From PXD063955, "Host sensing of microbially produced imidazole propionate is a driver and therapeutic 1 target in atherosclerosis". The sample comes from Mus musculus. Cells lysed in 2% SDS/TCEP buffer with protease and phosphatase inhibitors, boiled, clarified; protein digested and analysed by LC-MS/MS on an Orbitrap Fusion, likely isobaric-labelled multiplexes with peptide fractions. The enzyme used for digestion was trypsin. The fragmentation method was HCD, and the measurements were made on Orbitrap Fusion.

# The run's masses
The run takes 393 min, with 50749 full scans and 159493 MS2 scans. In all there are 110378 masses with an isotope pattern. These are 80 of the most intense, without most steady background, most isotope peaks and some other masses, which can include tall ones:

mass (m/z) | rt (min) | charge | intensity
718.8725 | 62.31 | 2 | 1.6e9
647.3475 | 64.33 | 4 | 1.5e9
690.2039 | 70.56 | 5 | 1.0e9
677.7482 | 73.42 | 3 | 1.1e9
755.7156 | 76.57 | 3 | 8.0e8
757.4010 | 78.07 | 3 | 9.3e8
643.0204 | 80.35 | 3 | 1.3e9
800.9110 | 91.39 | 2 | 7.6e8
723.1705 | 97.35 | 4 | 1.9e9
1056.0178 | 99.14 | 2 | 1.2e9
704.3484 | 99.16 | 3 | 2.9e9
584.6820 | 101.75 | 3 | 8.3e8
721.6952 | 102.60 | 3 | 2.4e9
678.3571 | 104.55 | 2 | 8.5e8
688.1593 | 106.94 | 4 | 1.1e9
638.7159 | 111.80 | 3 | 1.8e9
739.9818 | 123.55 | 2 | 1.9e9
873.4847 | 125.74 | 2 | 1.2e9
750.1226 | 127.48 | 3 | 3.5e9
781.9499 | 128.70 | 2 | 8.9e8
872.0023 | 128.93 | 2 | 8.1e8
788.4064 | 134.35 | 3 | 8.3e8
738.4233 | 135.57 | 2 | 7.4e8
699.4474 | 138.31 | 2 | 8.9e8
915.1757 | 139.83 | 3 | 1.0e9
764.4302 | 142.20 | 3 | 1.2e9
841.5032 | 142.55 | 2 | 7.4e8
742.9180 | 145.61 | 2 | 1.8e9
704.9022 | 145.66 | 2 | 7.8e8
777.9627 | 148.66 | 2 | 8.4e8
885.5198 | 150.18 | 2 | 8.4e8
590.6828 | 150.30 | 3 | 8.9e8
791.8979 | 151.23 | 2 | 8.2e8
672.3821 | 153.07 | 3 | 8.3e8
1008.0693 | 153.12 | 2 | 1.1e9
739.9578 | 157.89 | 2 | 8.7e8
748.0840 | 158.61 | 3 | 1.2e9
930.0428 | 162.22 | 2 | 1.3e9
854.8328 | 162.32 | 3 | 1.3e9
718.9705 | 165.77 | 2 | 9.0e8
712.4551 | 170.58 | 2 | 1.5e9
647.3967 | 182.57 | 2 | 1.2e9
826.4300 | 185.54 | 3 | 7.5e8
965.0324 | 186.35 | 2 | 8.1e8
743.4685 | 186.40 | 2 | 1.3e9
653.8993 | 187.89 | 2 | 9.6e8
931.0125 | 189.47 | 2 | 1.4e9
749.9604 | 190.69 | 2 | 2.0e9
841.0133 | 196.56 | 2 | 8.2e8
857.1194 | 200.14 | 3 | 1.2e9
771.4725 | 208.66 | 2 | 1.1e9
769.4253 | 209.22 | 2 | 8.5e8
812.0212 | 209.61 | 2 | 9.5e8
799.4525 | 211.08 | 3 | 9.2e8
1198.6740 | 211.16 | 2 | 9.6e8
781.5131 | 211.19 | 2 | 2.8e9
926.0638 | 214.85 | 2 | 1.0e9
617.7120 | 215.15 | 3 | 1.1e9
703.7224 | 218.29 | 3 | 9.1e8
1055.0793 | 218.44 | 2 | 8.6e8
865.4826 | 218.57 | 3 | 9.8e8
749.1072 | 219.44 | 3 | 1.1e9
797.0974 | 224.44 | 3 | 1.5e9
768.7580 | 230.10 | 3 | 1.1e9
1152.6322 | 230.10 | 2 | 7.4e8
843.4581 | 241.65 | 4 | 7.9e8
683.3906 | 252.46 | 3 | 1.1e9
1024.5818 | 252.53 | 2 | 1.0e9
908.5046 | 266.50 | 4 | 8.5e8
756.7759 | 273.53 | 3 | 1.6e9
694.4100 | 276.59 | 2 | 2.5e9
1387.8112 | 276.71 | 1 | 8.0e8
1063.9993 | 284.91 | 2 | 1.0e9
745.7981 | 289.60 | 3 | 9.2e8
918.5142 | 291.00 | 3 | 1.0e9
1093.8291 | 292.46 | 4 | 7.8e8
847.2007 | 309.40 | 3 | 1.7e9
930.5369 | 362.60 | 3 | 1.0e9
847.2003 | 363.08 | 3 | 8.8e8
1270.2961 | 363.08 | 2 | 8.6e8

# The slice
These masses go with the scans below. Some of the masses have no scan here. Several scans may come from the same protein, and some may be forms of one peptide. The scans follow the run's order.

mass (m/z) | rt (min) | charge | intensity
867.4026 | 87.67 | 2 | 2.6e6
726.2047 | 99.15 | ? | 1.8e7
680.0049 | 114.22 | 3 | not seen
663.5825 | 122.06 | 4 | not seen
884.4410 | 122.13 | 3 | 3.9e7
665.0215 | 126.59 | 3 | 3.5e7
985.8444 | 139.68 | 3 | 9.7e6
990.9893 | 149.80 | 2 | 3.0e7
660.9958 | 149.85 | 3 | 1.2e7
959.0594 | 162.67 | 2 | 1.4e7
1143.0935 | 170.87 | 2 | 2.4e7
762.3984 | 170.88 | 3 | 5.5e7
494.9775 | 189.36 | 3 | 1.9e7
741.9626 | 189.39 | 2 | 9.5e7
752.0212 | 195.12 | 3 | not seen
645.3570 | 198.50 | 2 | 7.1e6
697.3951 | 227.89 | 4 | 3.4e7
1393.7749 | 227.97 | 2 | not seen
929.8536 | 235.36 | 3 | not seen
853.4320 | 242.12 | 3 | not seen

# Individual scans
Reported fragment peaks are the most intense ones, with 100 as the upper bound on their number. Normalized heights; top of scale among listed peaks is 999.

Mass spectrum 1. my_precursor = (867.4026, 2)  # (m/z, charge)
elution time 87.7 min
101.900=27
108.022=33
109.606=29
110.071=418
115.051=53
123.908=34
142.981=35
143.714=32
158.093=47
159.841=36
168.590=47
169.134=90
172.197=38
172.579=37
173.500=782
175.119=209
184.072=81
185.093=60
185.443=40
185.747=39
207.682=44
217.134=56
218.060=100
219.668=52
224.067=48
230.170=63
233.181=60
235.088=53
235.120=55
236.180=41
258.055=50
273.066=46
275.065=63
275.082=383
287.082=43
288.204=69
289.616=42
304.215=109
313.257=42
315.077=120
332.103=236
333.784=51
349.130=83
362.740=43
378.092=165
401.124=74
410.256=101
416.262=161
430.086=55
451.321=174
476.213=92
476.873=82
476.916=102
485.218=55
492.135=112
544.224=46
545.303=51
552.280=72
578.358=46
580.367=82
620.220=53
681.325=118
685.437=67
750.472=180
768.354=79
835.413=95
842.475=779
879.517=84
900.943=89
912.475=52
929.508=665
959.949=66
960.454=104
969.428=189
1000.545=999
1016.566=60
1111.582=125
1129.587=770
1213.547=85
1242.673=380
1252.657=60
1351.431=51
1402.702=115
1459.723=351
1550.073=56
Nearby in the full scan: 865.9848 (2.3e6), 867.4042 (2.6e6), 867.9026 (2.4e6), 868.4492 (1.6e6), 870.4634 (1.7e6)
Peak annotations:
y1-17: 158.093
y1: 175.119
int SP: 185.093
int C(cam)G: 218.060
b2-17: 258.055
b2: 275.082
y2: 288.204
b3-17: 315.077
b3: 332.103
int C(cam)GC(cam): 378.092
y3: 416.262
b4: 492.135
y4: 545.303
y7: 842.475
y8-17: 912.475
y8: 929.508
y9: 1000.545
y10-18: 1111.582
y10: 1129.587
y11: 1242.673
y12: 1402.702
y13: 1459.723
Peptide call: NC(cam)GC(cam)LEASPSLEQLR
How sure: almost certain, 99%

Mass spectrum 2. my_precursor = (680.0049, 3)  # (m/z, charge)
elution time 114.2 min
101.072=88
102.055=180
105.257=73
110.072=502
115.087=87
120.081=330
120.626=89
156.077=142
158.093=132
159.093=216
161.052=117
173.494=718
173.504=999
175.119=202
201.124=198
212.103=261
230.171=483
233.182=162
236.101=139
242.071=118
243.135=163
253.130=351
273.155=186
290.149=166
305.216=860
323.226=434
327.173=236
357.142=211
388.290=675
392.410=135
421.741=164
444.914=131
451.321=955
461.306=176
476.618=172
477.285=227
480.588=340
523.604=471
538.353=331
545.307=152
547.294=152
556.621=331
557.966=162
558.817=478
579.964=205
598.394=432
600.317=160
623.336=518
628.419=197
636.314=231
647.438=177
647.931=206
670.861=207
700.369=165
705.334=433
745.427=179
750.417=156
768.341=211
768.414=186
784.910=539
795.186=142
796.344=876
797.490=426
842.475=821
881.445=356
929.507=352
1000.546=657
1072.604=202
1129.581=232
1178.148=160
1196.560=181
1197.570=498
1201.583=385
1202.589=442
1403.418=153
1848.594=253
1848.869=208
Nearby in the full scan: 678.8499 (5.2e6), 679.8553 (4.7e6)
Compared with scan 1, the neutral mass is about 304.20 Da heavier. Recurring here: scan 1's y1, y4, y7, y8, y9 and y10. Shifted by that mass: scan 1's b3 to 636.314, b4 to 796.344.
Peak annotations:
imm Q: 101.072
imm E: 102.055
y1-17: 158.093
y1: 175.119
y4^2: 273.155
whole tag: 305.216
y7^2: 421.741
y4: 545.307
b3: 636.314
y6: 745.427
b4: 796.344
y7: 842.475
y8: 929.507
y9: 1000.546
y10: 1129.581
Peptide call: (tmtpro)-NC(cam)GC(cam)LEASPSLEQLR
How sure: almost certain, 99%

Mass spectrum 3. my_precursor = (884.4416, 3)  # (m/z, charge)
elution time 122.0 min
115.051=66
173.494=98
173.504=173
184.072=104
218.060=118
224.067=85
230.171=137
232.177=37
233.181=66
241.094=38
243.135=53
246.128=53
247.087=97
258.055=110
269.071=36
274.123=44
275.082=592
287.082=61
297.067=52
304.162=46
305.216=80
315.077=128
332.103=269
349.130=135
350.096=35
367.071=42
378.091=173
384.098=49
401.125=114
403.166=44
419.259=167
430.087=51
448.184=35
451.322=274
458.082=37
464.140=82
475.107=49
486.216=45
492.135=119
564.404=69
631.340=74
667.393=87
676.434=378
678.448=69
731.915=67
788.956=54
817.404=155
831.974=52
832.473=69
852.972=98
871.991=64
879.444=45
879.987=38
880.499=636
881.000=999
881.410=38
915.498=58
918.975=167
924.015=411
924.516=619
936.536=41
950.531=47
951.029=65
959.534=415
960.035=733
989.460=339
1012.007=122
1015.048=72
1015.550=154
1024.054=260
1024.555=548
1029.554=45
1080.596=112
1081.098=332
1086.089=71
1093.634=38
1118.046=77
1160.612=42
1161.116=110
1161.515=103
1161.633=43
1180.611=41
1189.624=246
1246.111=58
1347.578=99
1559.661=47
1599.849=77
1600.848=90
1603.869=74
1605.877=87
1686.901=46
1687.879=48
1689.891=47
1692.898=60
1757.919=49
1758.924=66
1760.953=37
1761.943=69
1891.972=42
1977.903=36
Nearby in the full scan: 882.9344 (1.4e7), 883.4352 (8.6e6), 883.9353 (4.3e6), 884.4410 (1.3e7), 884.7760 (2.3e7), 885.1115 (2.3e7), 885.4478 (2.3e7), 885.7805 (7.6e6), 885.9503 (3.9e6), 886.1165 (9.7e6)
Against scan 1, this peptide measures about 917.51 Da heavier. Recurring here: scan 1's b2, b3 and b4.
Peak annotations:
a2: 247.087
b2-17: 258.055
b2: 275.082
whole tag: 305.216
b3-17: 315.077
b3: 332.103
int C(cam)GC(cam): 378.091
int C(cam)LE: 403.166
y1: 451.322
a4: 464.140
b4-17: 475.107
b4: 492.135
y2: 564.404
y8^2: 667.393
y3: 678.448
y9^2: 731.915
y11^2: 831.974
y11^2 M+1: 832.473
y12-17^2: 871.991
y12^2: 880.499
y12^2 M+1: 881.000
y13-17^2: 915.498
y13^2: 924.015
y13^2 M+1: 924.516
y5: 936.536
y14-18^2: 950.531
y14-17^2: 951.029
y14^2: 959.534
y14^2 M+1: 960.035
y15-18^2: 1015.048
y15-17^2: 1015.550
y15^2: 1024.054
y15^2 M+1: 1024.555
y16^2: 1080.596
y17^2: 1160.612
y17^2 M+1: 1161.116
y18-17^2: 1180.611
Peptide call: NC(cam)GC(cam)LEASPSLEQLREENLK(tmtpro)
How sure: almost certain, 99%

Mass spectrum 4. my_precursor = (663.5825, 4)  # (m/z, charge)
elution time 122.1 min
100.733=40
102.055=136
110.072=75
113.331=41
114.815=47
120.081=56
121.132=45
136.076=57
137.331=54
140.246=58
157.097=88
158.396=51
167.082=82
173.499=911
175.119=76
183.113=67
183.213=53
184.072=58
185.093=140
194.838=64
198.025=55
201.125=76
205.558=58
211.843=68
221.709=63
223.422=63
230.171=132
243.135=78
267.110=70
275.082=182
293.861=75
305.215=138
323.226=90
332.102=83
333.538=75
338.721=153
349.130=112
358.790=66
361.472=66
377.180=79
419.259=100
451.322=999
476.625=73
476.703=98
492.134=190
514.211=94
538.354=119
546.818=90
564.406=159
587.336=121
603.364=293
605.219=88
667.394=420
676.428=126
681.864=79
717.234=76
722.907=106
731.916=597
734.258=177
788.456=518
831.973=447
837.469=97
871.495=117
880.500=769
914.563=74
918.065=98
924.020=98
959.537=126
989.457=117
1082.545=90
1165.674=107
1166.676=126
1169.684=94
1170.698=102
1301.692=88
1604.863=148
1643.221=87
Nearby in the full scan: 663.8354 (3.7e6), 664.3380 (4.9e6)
Same neutral mass as scan 3, at another charge and at about the same time. The peaks in common include scan 3's y1, y2, y8^2, y9^2, y11^2, y12^2, y13^2 and y14^2.
Peak annotations:
imm E: 102.055
int SP-28: 157.097
int SP-18: 167.082
int SL-18: 183.113
int SP: 185.093
int SL: 201.125
int LE: 243.135
b2: 275.082
whole tag: 305.215
b3: 332.102
y1: 451.322
b4: 492.134
y6^2: 546.818
y2: 564.406
y12^3: 587.336
y7^2: 603.364
b5: 605.219
y8^2: 667.394
b6-17: 717.234
y9-18^2: 722.907
y9^2: 731.916
b6: 734.258
y10^2: 788.456
y11^2: 831.973
y12-18^2: 871.495
y12^2: 880.500
y13^2: 924.020
y14^2: 959.537
Peptide call: NC(cam)GC(cam)LEASPSLEQLREENLK(tmtpro)
How sure: almost certain, 99%

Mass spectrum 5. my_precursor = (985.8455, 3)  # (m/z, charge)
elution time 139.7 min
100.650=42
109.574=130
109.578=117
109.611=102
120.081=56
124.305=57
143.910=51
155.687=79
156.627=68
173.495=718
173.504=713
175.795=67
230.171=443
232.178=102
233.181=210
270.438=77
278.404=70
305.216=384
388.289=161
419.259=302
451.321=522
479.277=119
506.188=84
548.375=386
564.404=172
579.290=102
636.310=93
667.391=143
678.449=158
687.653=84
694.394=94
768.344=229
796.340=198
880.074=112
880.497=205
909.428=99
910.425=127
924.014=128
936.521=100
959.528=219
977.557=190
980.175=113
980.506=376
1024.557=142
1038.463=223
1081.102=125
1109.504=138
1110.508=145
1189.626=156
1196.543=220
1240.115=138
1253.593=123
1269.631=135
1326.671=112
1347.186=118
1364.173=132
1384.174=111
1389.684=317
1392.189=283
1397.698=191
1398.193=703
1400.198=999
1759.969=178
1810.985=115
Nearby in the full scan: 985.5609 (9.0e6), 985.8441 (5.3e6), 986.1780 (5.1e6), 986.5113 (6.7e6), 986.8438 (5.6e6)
Against scan 3, the neutral mass is about 304.21 Da heavier. The peaks in common include that scan's y1, y2, y3, y5, y8^2, y12^2, y13^2 and y14^2. Shifted by that mass: that scan's b2 to 579.290, b3 to 636.310, b4 to 796.340.
Peak annotations:
whole tag: 305.216
b1: 419.259
y1: 451.321
y2: 564.404
b2: 579.290
b3: 636.310
y8^2: 667.391
y3: 678.449
a4: 768.344
b4: 796.340
y12^2: 880.497
b5: 909.428
y13^2: 924.014
y5: 936.521
y14^2: 959.528
p-17^3: 980.175
p-17^3 M+1: 980.506
b6: 1038.463
b7: 1109.504
b7 M+1: 1110.508
b8: 1196.543
y12: 1759.969
Peptide call: (tmtpro)-NC(cam)GC(cam)LEASPSLEQLREENLK(tmtpro)
How sure: almost certain, 99%

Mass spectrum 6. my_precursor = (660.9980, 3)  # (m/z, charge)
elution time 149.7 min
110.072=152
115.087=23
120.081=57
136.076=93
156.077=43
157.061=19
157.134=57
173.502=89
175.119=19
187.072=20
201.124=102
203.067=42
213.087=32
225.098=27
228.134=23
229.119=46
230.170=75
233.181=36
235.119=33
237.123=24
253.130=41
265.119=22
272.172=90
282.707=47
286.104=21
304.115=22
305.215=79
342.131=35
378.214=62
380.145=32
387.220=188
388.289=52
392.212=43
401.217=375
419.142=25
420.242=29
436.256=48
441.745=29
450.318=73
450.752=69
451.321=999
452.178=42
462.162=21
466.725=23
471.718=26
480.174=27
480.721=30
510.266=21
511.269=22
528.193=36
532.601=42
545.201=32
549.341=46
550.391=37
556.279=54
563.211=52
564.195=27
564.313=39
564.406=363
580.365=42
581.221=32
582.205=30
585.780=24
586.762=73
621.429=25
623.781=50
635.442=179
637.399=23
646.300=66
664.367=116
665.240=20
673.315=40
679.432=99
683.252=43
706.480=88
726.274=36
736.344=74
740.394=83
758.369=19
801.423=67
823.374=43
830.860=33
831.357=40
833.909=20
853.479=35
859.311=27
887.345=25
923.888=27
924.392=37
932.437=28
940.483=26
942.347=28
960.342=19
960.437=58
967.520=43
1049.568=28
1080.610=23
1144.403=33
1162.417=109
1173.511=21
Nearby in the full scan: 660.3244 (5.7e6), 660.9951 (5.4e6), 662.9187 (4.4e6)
Peak annotations:
imm Y: 136.076
b2: 203.067
y2^2: 282.707
int DTS-18: 286.104
int DTS: 304.115
whole tag: 305.215
int TYD: 380.145
int DTSD: 419.142
y1: 451.321
a5: 452.178
b5-18: 462.162
b5: 480.174
b6-18: 563.211
y2: 564.406
b6: 581.221
y3: 635.442
y4: 706.480
b7-18: 726.274
b8: 859.311
b9-18: 942.347
b11-18: 1144.403
b11: 1162.417
Peptide call: SDGGYTYDTSDLAAIK(tmtpro)
How sure: almost certain, 99%

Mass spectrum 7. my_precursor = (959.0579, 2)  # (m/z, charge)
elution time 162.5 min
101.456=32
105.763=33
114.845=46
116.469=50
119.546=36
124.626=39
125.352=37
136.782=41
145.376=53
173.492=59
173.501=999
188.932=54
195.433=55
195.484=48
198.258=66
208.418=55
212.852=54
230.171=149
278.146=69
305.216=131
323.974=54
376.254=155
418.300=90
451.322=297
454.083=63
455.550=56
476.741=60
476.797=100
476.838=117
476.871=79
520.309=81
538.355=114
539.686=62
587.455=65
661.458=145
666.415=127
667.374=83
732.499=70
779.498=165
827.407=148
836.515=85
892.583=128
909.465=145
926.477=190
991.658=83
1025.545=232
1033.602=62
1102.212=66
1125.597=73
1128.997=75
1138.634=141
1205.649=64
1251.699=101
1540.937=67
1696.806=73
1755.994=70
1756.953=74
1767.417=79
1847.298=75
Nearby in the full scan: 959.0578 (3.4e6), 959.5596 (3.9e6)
Peak annotations:
whole tag: 305.216
b1: 376.254
y1: 451.322
y2: 538.355
y3: 666.415
b3: 667.374
y4: 779.498
b4: 827.407
y5: 892.583
b5: 926.477
y6: 991.658
b6: 1025.545
b7: 1138.634
Peptide call: (tmtpro)-AYQC(cam)VVLLQSK(tmtpro)
How sure: almost certain, 99%

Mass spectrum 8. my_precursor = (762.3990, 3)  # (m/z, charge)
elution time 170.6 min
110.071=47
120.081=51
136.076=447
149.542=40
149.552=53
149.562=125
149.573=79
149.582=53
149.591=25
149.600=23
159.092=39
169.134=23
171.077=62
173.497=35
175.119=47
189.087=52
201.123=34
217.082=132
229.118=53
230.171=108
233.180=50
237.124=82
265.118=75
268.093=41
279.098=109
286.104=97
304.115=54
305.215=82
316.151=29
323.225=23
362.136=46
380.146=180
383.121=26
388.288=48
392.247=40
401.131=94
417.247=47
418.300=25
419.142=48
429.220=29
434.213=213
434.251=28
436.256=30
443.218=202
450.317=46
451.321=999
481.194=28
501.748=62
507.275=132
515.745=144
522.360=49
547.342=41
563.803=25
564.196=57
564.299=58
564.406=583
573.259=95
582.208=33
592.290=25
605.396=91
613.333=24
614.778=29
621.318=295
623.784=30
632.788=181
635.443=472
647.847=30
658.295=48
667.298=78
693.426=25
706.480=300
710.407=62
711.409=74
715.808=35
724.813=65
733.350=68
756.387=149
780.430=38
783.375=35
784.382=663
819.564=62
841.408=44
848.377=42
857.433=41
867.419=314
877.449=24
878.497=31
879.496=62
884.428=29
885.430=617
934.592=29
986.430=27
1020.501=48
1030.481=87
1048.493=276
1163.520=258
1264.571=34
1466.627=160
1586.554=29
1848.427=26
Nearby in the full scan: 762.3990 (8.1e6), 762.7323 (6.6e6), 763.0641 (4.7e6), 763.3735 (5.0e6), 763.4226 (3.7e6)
Relative to scan 6, the neutral mass is about 304.20 Da heavier. Recurring here: scan 6's y1, y2, y3 and y4. Shifted by that mass: that scan's b2 to 507.275, b5 to 784.382, b6 to 885.430, b8 to 1163.520, b11 to 1466.627.
Peak annotations:
imm Y: 136.076
int TS-18: 171.077
int TS: 189.087
int DL-28: 201.123
int DT: 217.082
int DL: 229.118
int YT-28: 237.124
int YT: 265.118
int YD: 279.098
int DTS-18: 286.104
int DTS: 304.115
whole tag: 305.215
int SDL: 316.151
int TYD-18: 362.136
int TYD: 380.146
b1: 392.247
int DTSD: 419.142
y1: 451.321
int TYDT: 481.194
b2: 507.275
b3: 564.299
y2: 564.406
b4: 621.318
y3: 635.443
y4: 706.480
a5: 756.387
b5: 784.382
y5: 819.564
a6: 857.433
b6-18: 867.419
b6: 885.430
y6: 934.592
a7: 1020.501
b7-18: 1030.481
b7: 1048.493
b8: 1163.520
b9: 1264.571
b11: 1466.627
Peptide call: (tmtpro)-SDGGYTYDTSDLAAIK(tmtpro)
How sure: almost certain, 99%

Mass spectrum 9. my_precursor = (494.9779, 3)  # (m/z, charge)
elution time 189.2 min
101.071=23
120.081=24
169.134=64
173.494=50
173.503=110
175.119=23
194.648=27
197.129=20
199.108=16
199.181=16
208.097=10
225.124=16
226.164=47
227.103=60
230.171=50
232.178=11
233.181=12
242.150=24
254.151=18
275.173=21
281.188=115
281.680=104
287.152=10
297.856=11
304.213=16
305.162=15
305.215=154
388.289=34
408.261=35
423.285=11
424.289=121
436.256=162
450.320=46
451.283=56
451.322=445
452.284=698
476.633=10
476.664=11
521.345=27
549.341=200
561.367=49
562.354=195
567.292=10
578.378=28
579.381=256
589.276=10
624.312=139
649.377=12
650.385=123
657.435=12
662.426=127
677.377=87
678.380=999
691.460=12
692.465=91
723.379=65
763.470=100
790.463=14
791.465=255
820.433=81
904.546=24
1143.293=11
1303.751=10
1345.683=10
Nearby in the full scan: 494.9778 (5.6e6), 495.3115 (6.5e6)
Peak annotations:
imm Q: 101.071
imm F: 120.081
int PE-28: 199.108
y1^2: 226.164
int PE: 227.103
int LQ: 242.150
y2-17^2: 281.680
whole tag: 305.215
a1: 424.289
y1: 451.322
b1: 452.284
a2: 521.345
b2: 549.341
y2-18: 561.367
y2-17: 562.354
y2: 579.381
a3: 650.385
b3: 678.380
y3: 692.465
a4: 763.470
b4: 791.465
b5: 904.546
Peptide call: (tmtpro)-FPEILQK(tmtpro)
How sure: almost certain, 99%

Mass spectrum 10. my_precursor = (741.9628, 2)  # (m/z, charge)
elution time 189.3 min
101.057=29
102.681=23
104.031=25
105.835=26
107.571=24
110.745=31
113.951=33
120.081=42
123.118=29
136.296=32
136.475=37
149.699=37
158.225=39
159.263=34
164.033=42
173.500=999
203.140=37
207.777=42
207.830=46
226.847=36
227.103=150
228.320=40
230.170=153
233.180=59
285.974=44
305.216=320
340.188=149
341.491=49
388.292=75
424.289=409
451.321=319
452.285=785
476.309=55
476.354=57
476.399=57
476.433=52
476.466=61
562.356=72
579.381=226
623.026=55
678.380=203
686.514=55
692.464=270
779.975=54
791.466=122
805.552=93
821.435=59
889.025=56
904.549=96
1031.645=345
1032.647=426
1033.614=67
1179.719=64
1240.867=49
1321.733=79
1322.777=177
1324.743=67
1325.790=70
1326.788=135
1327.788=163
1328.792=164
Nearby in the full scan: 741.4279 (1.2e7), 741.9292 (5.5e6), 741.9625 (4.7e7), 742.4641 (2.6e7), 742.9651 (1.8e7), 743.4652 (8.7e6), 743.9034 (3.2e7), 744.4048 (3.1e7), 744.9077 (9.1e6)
The same neutral mass as scan 9, in a different charge state and at about the same time. The peaks in common include that scan's b1, b3, b4, b5, y1, y2 and y3.
Peak annotations:
imm F: 120.081
whole tag: 305.216
int PEI: 340.188
a1: 424.289
y1: 451.321
b1: 452.285
y2-17: 562.356
y2: 579.381
b3: 678.380
y3: 692.464
b4: 791.466
y4: 805.552
b5: 904.549
y6: 1031.645
y6 M+1: 1032.647
Peptide call: (tmtpro)-FPEILQK(tmtpro)
How sure: almost certain, 99%

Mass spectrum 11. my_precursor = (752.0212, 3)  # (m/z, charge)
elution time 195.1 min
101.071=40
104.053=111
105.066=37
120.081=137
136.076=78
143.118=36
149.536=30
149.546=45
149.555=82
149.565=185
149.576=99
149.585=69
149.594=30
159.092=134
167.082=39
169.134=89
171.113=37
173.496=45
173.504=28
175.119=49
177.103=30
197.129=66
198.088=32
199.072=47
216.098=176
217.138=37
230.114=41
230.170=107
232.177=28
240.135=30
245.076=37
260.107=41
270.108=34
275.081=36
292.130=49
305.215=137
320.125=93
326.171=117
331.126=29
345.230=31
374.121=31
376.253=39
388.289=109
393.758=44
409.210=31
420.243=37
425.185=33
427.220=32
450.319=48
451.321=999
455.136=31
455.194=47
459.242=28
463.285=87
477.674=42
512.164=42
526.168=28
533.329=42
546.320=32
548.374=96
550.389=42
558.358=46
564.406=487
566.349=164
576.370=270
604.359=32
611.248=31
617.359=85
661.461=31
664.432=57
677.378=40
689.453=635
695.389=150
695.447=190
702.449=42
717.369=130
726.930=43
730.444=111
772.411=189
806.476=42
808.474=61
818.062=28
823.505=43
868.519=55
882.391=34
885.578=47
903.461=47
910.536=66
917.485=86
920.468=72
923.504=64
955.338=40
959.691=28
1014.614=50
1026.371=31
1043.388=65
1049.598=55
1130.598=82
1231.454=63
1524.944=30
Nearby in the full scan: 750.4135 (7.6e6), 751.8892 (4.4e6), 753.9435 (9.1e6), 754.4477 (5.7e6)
Peak annotations:
imm Q: 101.071
imm M: 104.053
imm F: 120.081
imm Y: 136.076
a2: 177.103
int AMG: 260.107
a3: 292.130
whole tag: 305.215
b3: 320.125
y1: 451.321
y2: 564.406
b5: 611.248
y3: 695.447
y4-17: 806.476
y4: 823.505
y5: 910.536
b9-17: 1026.371
b9: 1043.388
b11: 1231.454
Peptide call: FGDYQC(cam)NSAMGISQMLK(tmtpro)
How sure: almost certain, 99%

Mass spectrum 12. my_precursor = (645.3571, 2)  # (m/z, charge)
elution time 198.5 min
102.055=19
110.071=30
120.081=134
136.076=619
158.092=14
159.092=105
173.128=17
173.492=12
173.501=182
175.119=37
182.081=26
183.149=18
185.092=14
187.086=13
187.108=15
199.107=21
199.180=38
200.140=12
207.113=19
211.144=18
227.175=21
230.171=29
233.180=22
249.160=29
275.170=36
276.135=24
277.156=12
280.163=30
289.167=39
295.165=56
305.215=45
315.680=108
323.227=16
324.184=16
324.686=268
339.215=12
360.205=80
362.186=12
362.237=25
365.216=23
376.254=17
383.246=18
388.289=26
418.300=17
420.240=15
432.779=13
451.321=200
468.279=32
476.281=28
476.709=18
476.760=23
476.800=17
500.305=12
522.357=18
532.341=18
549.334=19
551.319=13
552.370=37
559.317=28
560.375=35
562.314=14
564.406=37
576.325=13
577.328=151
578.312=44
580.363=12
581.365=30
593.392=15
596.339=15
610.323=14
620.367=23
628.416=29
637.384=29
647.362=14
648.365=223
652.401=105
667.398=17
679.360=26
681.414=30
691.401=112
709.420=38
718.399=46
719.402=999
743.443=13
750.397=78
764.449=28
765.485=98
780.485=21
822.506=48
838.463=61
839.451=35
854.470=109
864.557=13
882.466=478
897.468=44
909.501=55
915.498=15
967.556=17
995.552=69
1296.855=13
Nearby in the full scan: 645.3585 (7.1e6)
Peak annotations:
imm Y: 136.076
y1: 182.081
int LL-28: 199.180
int LL: 227.175
y2-18: 277.156
y2: 295.165
whole tag: 305.215
b1: 362.237
b2: 476.281
a3: 549.334
b3-18: 559.317
b3: 577.328
a4: 620.367
b4: 648.365
b5: 719.402
a6: 854.470
b6: 882.466
a7: 967.556
b7: 995.552
Peptide call: (tmtpro)-GNTAAYLLY
How sure: almost certain, 99%

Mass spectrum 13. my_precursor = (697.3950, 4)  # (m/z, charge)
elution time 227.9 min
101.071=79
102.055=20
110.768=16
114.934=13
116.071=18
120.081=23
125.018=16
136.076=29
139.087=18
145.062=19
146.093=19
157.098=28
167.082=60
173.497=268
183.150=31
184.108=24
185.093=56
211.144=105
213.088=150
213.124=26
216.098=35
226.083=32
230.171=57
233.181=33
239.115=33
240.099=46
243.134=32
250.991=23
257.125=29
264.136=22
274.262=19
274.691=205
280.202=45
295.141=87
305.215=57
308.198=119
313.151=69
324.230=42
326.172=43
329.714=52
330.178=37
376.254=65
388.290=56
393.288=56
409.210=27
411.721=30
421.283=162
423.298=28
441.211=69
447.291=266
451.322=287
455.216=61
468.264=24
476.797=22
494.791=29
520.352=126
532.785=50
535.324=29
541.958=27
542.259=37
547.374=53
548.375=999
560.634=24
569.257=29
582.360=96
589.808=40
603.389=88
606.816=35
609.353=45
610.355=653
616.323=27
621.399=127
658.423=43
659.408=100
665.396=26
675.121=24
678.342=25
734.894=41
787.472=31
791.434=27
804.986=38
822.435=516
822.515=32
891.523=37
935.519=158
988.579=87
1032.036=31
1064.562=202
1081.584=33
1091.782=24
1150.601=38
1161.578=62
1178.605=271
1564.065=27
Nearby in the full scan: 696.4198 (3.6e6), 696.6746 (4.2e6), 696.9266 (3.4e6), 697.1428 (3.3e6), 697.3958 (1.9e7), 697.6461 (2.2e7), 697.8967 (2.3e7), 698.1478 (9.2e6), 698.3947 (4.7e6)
Peak annotations:
imm Q: 101.071
imm E: 102.055
imm Y: 136.076
int PS-28: 157.098
int PS-18: 167.082
int PL-28: 183.150
int PS: 185.093
int PL: 211.144
int PD: 213.088
int SQ: 216.098
int LE: 243.134
int QQ: 257.125
y2^2: 274.691
int PSQ-18: 295.141
whole tag: 305.215
int PPL: 308.198
int PSQ: 313.151
int PLI: 324.230
int PDL: 326.172
b1: 376.254
int PPLI: 421.283
int PLIV: 423.298
int PSQQ: 441.211
b2: 447.291
y1: 451.322
int PDLE: 455.216
y6^2: 494.791
int PPLIV: 520.352
y2: 548.375
int PDLEN: 569.257
a3: 582.360
b3: 610.355
int PPLIVT: 621.399
y3-18: 658.423
y3-17: 659.408
y4-17: 787.472
y12^2: 804.986
b5: 822.435
y5: 891.523
b6: 935.519
y6: 988.579
b7: 1064.562
b8-17: 1161.578
b8: 1178.605
Peptide call: (tmtpro)-AAYPDLENPPLIVTPSQQPK(tmtpro)
How sure: almost certain, 99%

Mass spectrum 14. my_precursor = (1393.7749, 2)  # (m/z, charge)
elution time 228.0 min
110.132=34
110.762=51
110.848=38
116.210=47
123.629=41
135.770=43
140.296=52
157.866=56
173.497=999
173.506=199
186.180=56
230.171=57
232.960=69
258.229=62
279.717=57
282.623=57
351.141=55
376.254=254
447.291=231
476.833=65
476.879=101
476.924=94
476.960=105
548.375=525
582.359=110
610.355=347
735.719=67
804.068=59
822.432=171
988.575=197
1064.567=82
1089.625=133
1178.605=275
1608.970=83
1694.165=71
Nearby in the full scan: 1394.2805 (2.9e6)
Same neutral mass as scan 13, at another charge and at about the same time. Recurring here: that scan's b1, b2, b3, b5, b7, b8, y2 and y6.
Peak annotations:
b1: 376.254
b2: 447.291
y2: 548.375
a3: 582.359
b3: 610.355
b5: 822.432
y6: 988.575
b7: 1064.567
y7: 1089.625
b8: 1178.605
y12: 1608.970
Peptide call: (tmtpro)-AAYPDLENPPLIVTPSQQPK(tmtpro)
How sure: highly likely, 90%

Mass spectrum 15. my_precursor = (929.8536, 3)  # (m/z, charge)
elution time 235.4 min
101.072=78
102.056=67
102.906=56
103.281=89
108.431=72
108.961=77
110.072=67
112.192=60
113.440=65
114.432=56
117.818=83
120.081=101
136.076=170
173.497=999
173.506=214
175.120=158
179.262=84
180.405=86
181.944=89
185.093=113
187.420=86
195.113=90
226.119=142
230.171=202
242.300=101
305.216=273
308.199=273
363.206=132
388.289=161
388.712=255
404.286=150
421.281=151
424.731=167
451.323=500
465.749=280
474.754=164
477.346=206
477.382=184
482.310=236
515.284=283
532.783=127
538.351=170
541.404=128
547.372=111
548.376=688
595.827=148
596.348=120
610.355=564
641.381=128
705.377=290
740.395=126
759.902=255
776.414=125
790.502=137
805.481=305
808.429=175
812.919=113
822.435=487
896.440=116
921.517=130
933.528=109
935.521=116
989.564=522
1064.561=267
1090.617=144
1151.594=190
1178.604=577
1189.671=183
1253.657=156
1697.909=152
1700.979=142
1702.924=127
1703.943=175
Relative to scan 13, this peptide measures about 0.99 Da heavier. Shared peaks include scan 13's b3, b5, b6, b7, b8, y1 and y2. Moved by the same mass: scan 13's y6 to 989.564.
Peak annotations:
imm Q: 101.072
imm E: 102.056
imm Y: 136.076
whole tag: 305.216
int PPL: 308.199
int PPLI: 421.281
y1: 451.323
y2: 548.376
b3: 610.355
y4: 805.481
b5: 822.435
b6: 935.521
y6: 989.564
b7: 1064.561
y7: 1090.617
b8: 1178.604
y8: 1189.671
Peptide call: (tmtpro)-AAYPDLENPPLIVTPSQQ(deam)PK(tmtpro)
How sure: about even, 55%
Lower-ranked matches: (tmtpro)-AAYPDLENPPLIVTPSQ(deam)QPK(tmtpro) - about even, 45%
The site of the modification is ambiguous.

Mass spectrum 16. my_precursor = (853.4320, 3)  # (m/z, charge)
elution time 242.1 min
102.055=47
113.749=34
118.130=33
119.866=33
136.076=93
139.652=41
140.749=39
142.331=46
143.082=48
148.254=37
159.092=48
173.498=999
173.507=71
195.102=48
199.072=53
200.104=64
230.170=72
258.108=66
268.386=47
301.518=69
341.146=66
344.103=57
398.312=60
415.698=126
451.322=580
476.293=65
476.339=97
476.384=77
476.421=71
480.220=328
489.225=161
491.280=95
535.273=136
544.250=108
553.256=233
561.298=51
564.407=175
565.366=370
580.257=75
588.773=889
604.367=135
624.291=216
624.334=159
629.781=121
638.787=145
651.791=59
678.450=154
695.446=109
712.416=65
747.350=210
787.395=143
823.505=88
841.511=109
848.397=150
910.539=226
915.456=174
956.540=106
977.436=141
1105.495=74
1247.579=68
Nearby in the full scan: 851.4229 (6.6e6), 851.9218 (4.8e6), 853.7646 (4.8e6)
Against scan 11, this peptide measures about 304.23 Da heavier. The peaks in common include that scan's y1, y2, y3, y4 and y5.
Peak annotations:
imm Y: 136.076
y1: 451.322
y2: 564.407
b3: 624.334
y3: 695.446
b4: 787.395
y4: 823.505
y5: 910.539
b5: 915.456
Peptide call: (tmtpro)-FGDYQC(cam)NSAMGISQMLK(tmtpro)
How sure: almost certain, 99%

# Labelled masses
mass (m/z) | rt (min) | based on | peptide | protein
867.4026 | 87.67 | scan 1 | NC(cam)GC(cam)LEASPSLEQLR | Rars1
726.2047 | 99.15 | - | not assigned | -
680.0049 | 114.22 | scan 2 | (tmtpro)-NC(cam)GC(cam)LEASPSLEQLR | Rars1
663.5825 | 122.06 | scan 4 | NC(cam)GC(cam)LEASPSLEQLREENLK(tmtpro) | Rars1
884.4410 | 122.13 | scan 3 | NC(cam)GC(cam)LEASPSLEQLREENLK(tmtpro) | Rars1
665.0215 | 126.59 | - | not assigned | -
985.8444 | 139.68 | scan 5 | (tmtpro)-NC(cam)GC(cam)LEASPSLEQLREENLK(tmtpro) | Rars1
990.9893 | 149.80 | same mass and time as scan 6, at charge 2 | SDGGYTYDTSDLAAIK(tmtpro) | Rars1
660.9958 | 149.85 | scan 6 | SDGGYTYDTSDLAAIK(tmtpro) | Rars1
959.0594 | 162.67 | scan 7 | (tmtpro)-AYQC(cam)VVLLQSK(tmtpro) | Rars1
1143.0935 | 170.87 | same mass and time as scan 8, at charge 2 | (tmtpro)-SDGGYTYDTSDLAAIK(tmtpro) | Rars1
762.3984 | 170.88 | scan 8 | (tmtpro)-SDGGYTYDTSDLAAIK(tmtpro) | Rars1
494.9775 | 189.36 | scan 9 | (tmtpro)-FPEILQK(tmtpro) | Rars1
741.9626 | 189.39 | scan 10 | (tmtpro)-FPEILQK(tmtpro) | Rars1
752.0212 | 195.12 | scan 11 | FGDYQC(cam)NSAMGISQMLK(tmtpro) | Rars1
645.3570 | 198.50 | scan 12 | (tmtpro)-GNTAAYLLY | Rars1
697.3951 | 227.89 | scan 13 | (tmtpro)-AAYPDLENPPLIVTPSQQPK(tmtpro) | Rars1
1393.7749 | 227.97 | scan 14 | (tmtpro)-AAYPDLENPPLIVTPSQQPK(tmtpro) | Rars1
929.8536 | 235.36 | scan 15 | (tmtpro)-AAYPDLENPPLIVTPSQQ(deam)PK(tmtpro) (site uncertain) | Rars1
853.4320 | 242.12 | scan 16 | (tmtpro)-FGDYQC(cam)NSAMGISQMLK(tmtpro) | Rars1

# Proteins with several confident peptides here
- Scans 1, 2, 3, 4, 5, 6, 7, 8, 9, 10, 11, 12, 13, 14, 15 and 16: 8 peptides of Arginine--tRNA ligase, cytoplasmic (Rars1, Q9D0I9). These scans cover residues 31-50, 90-126, 290-300, 378-393, 528-536 and 581-587 of its 660 residues.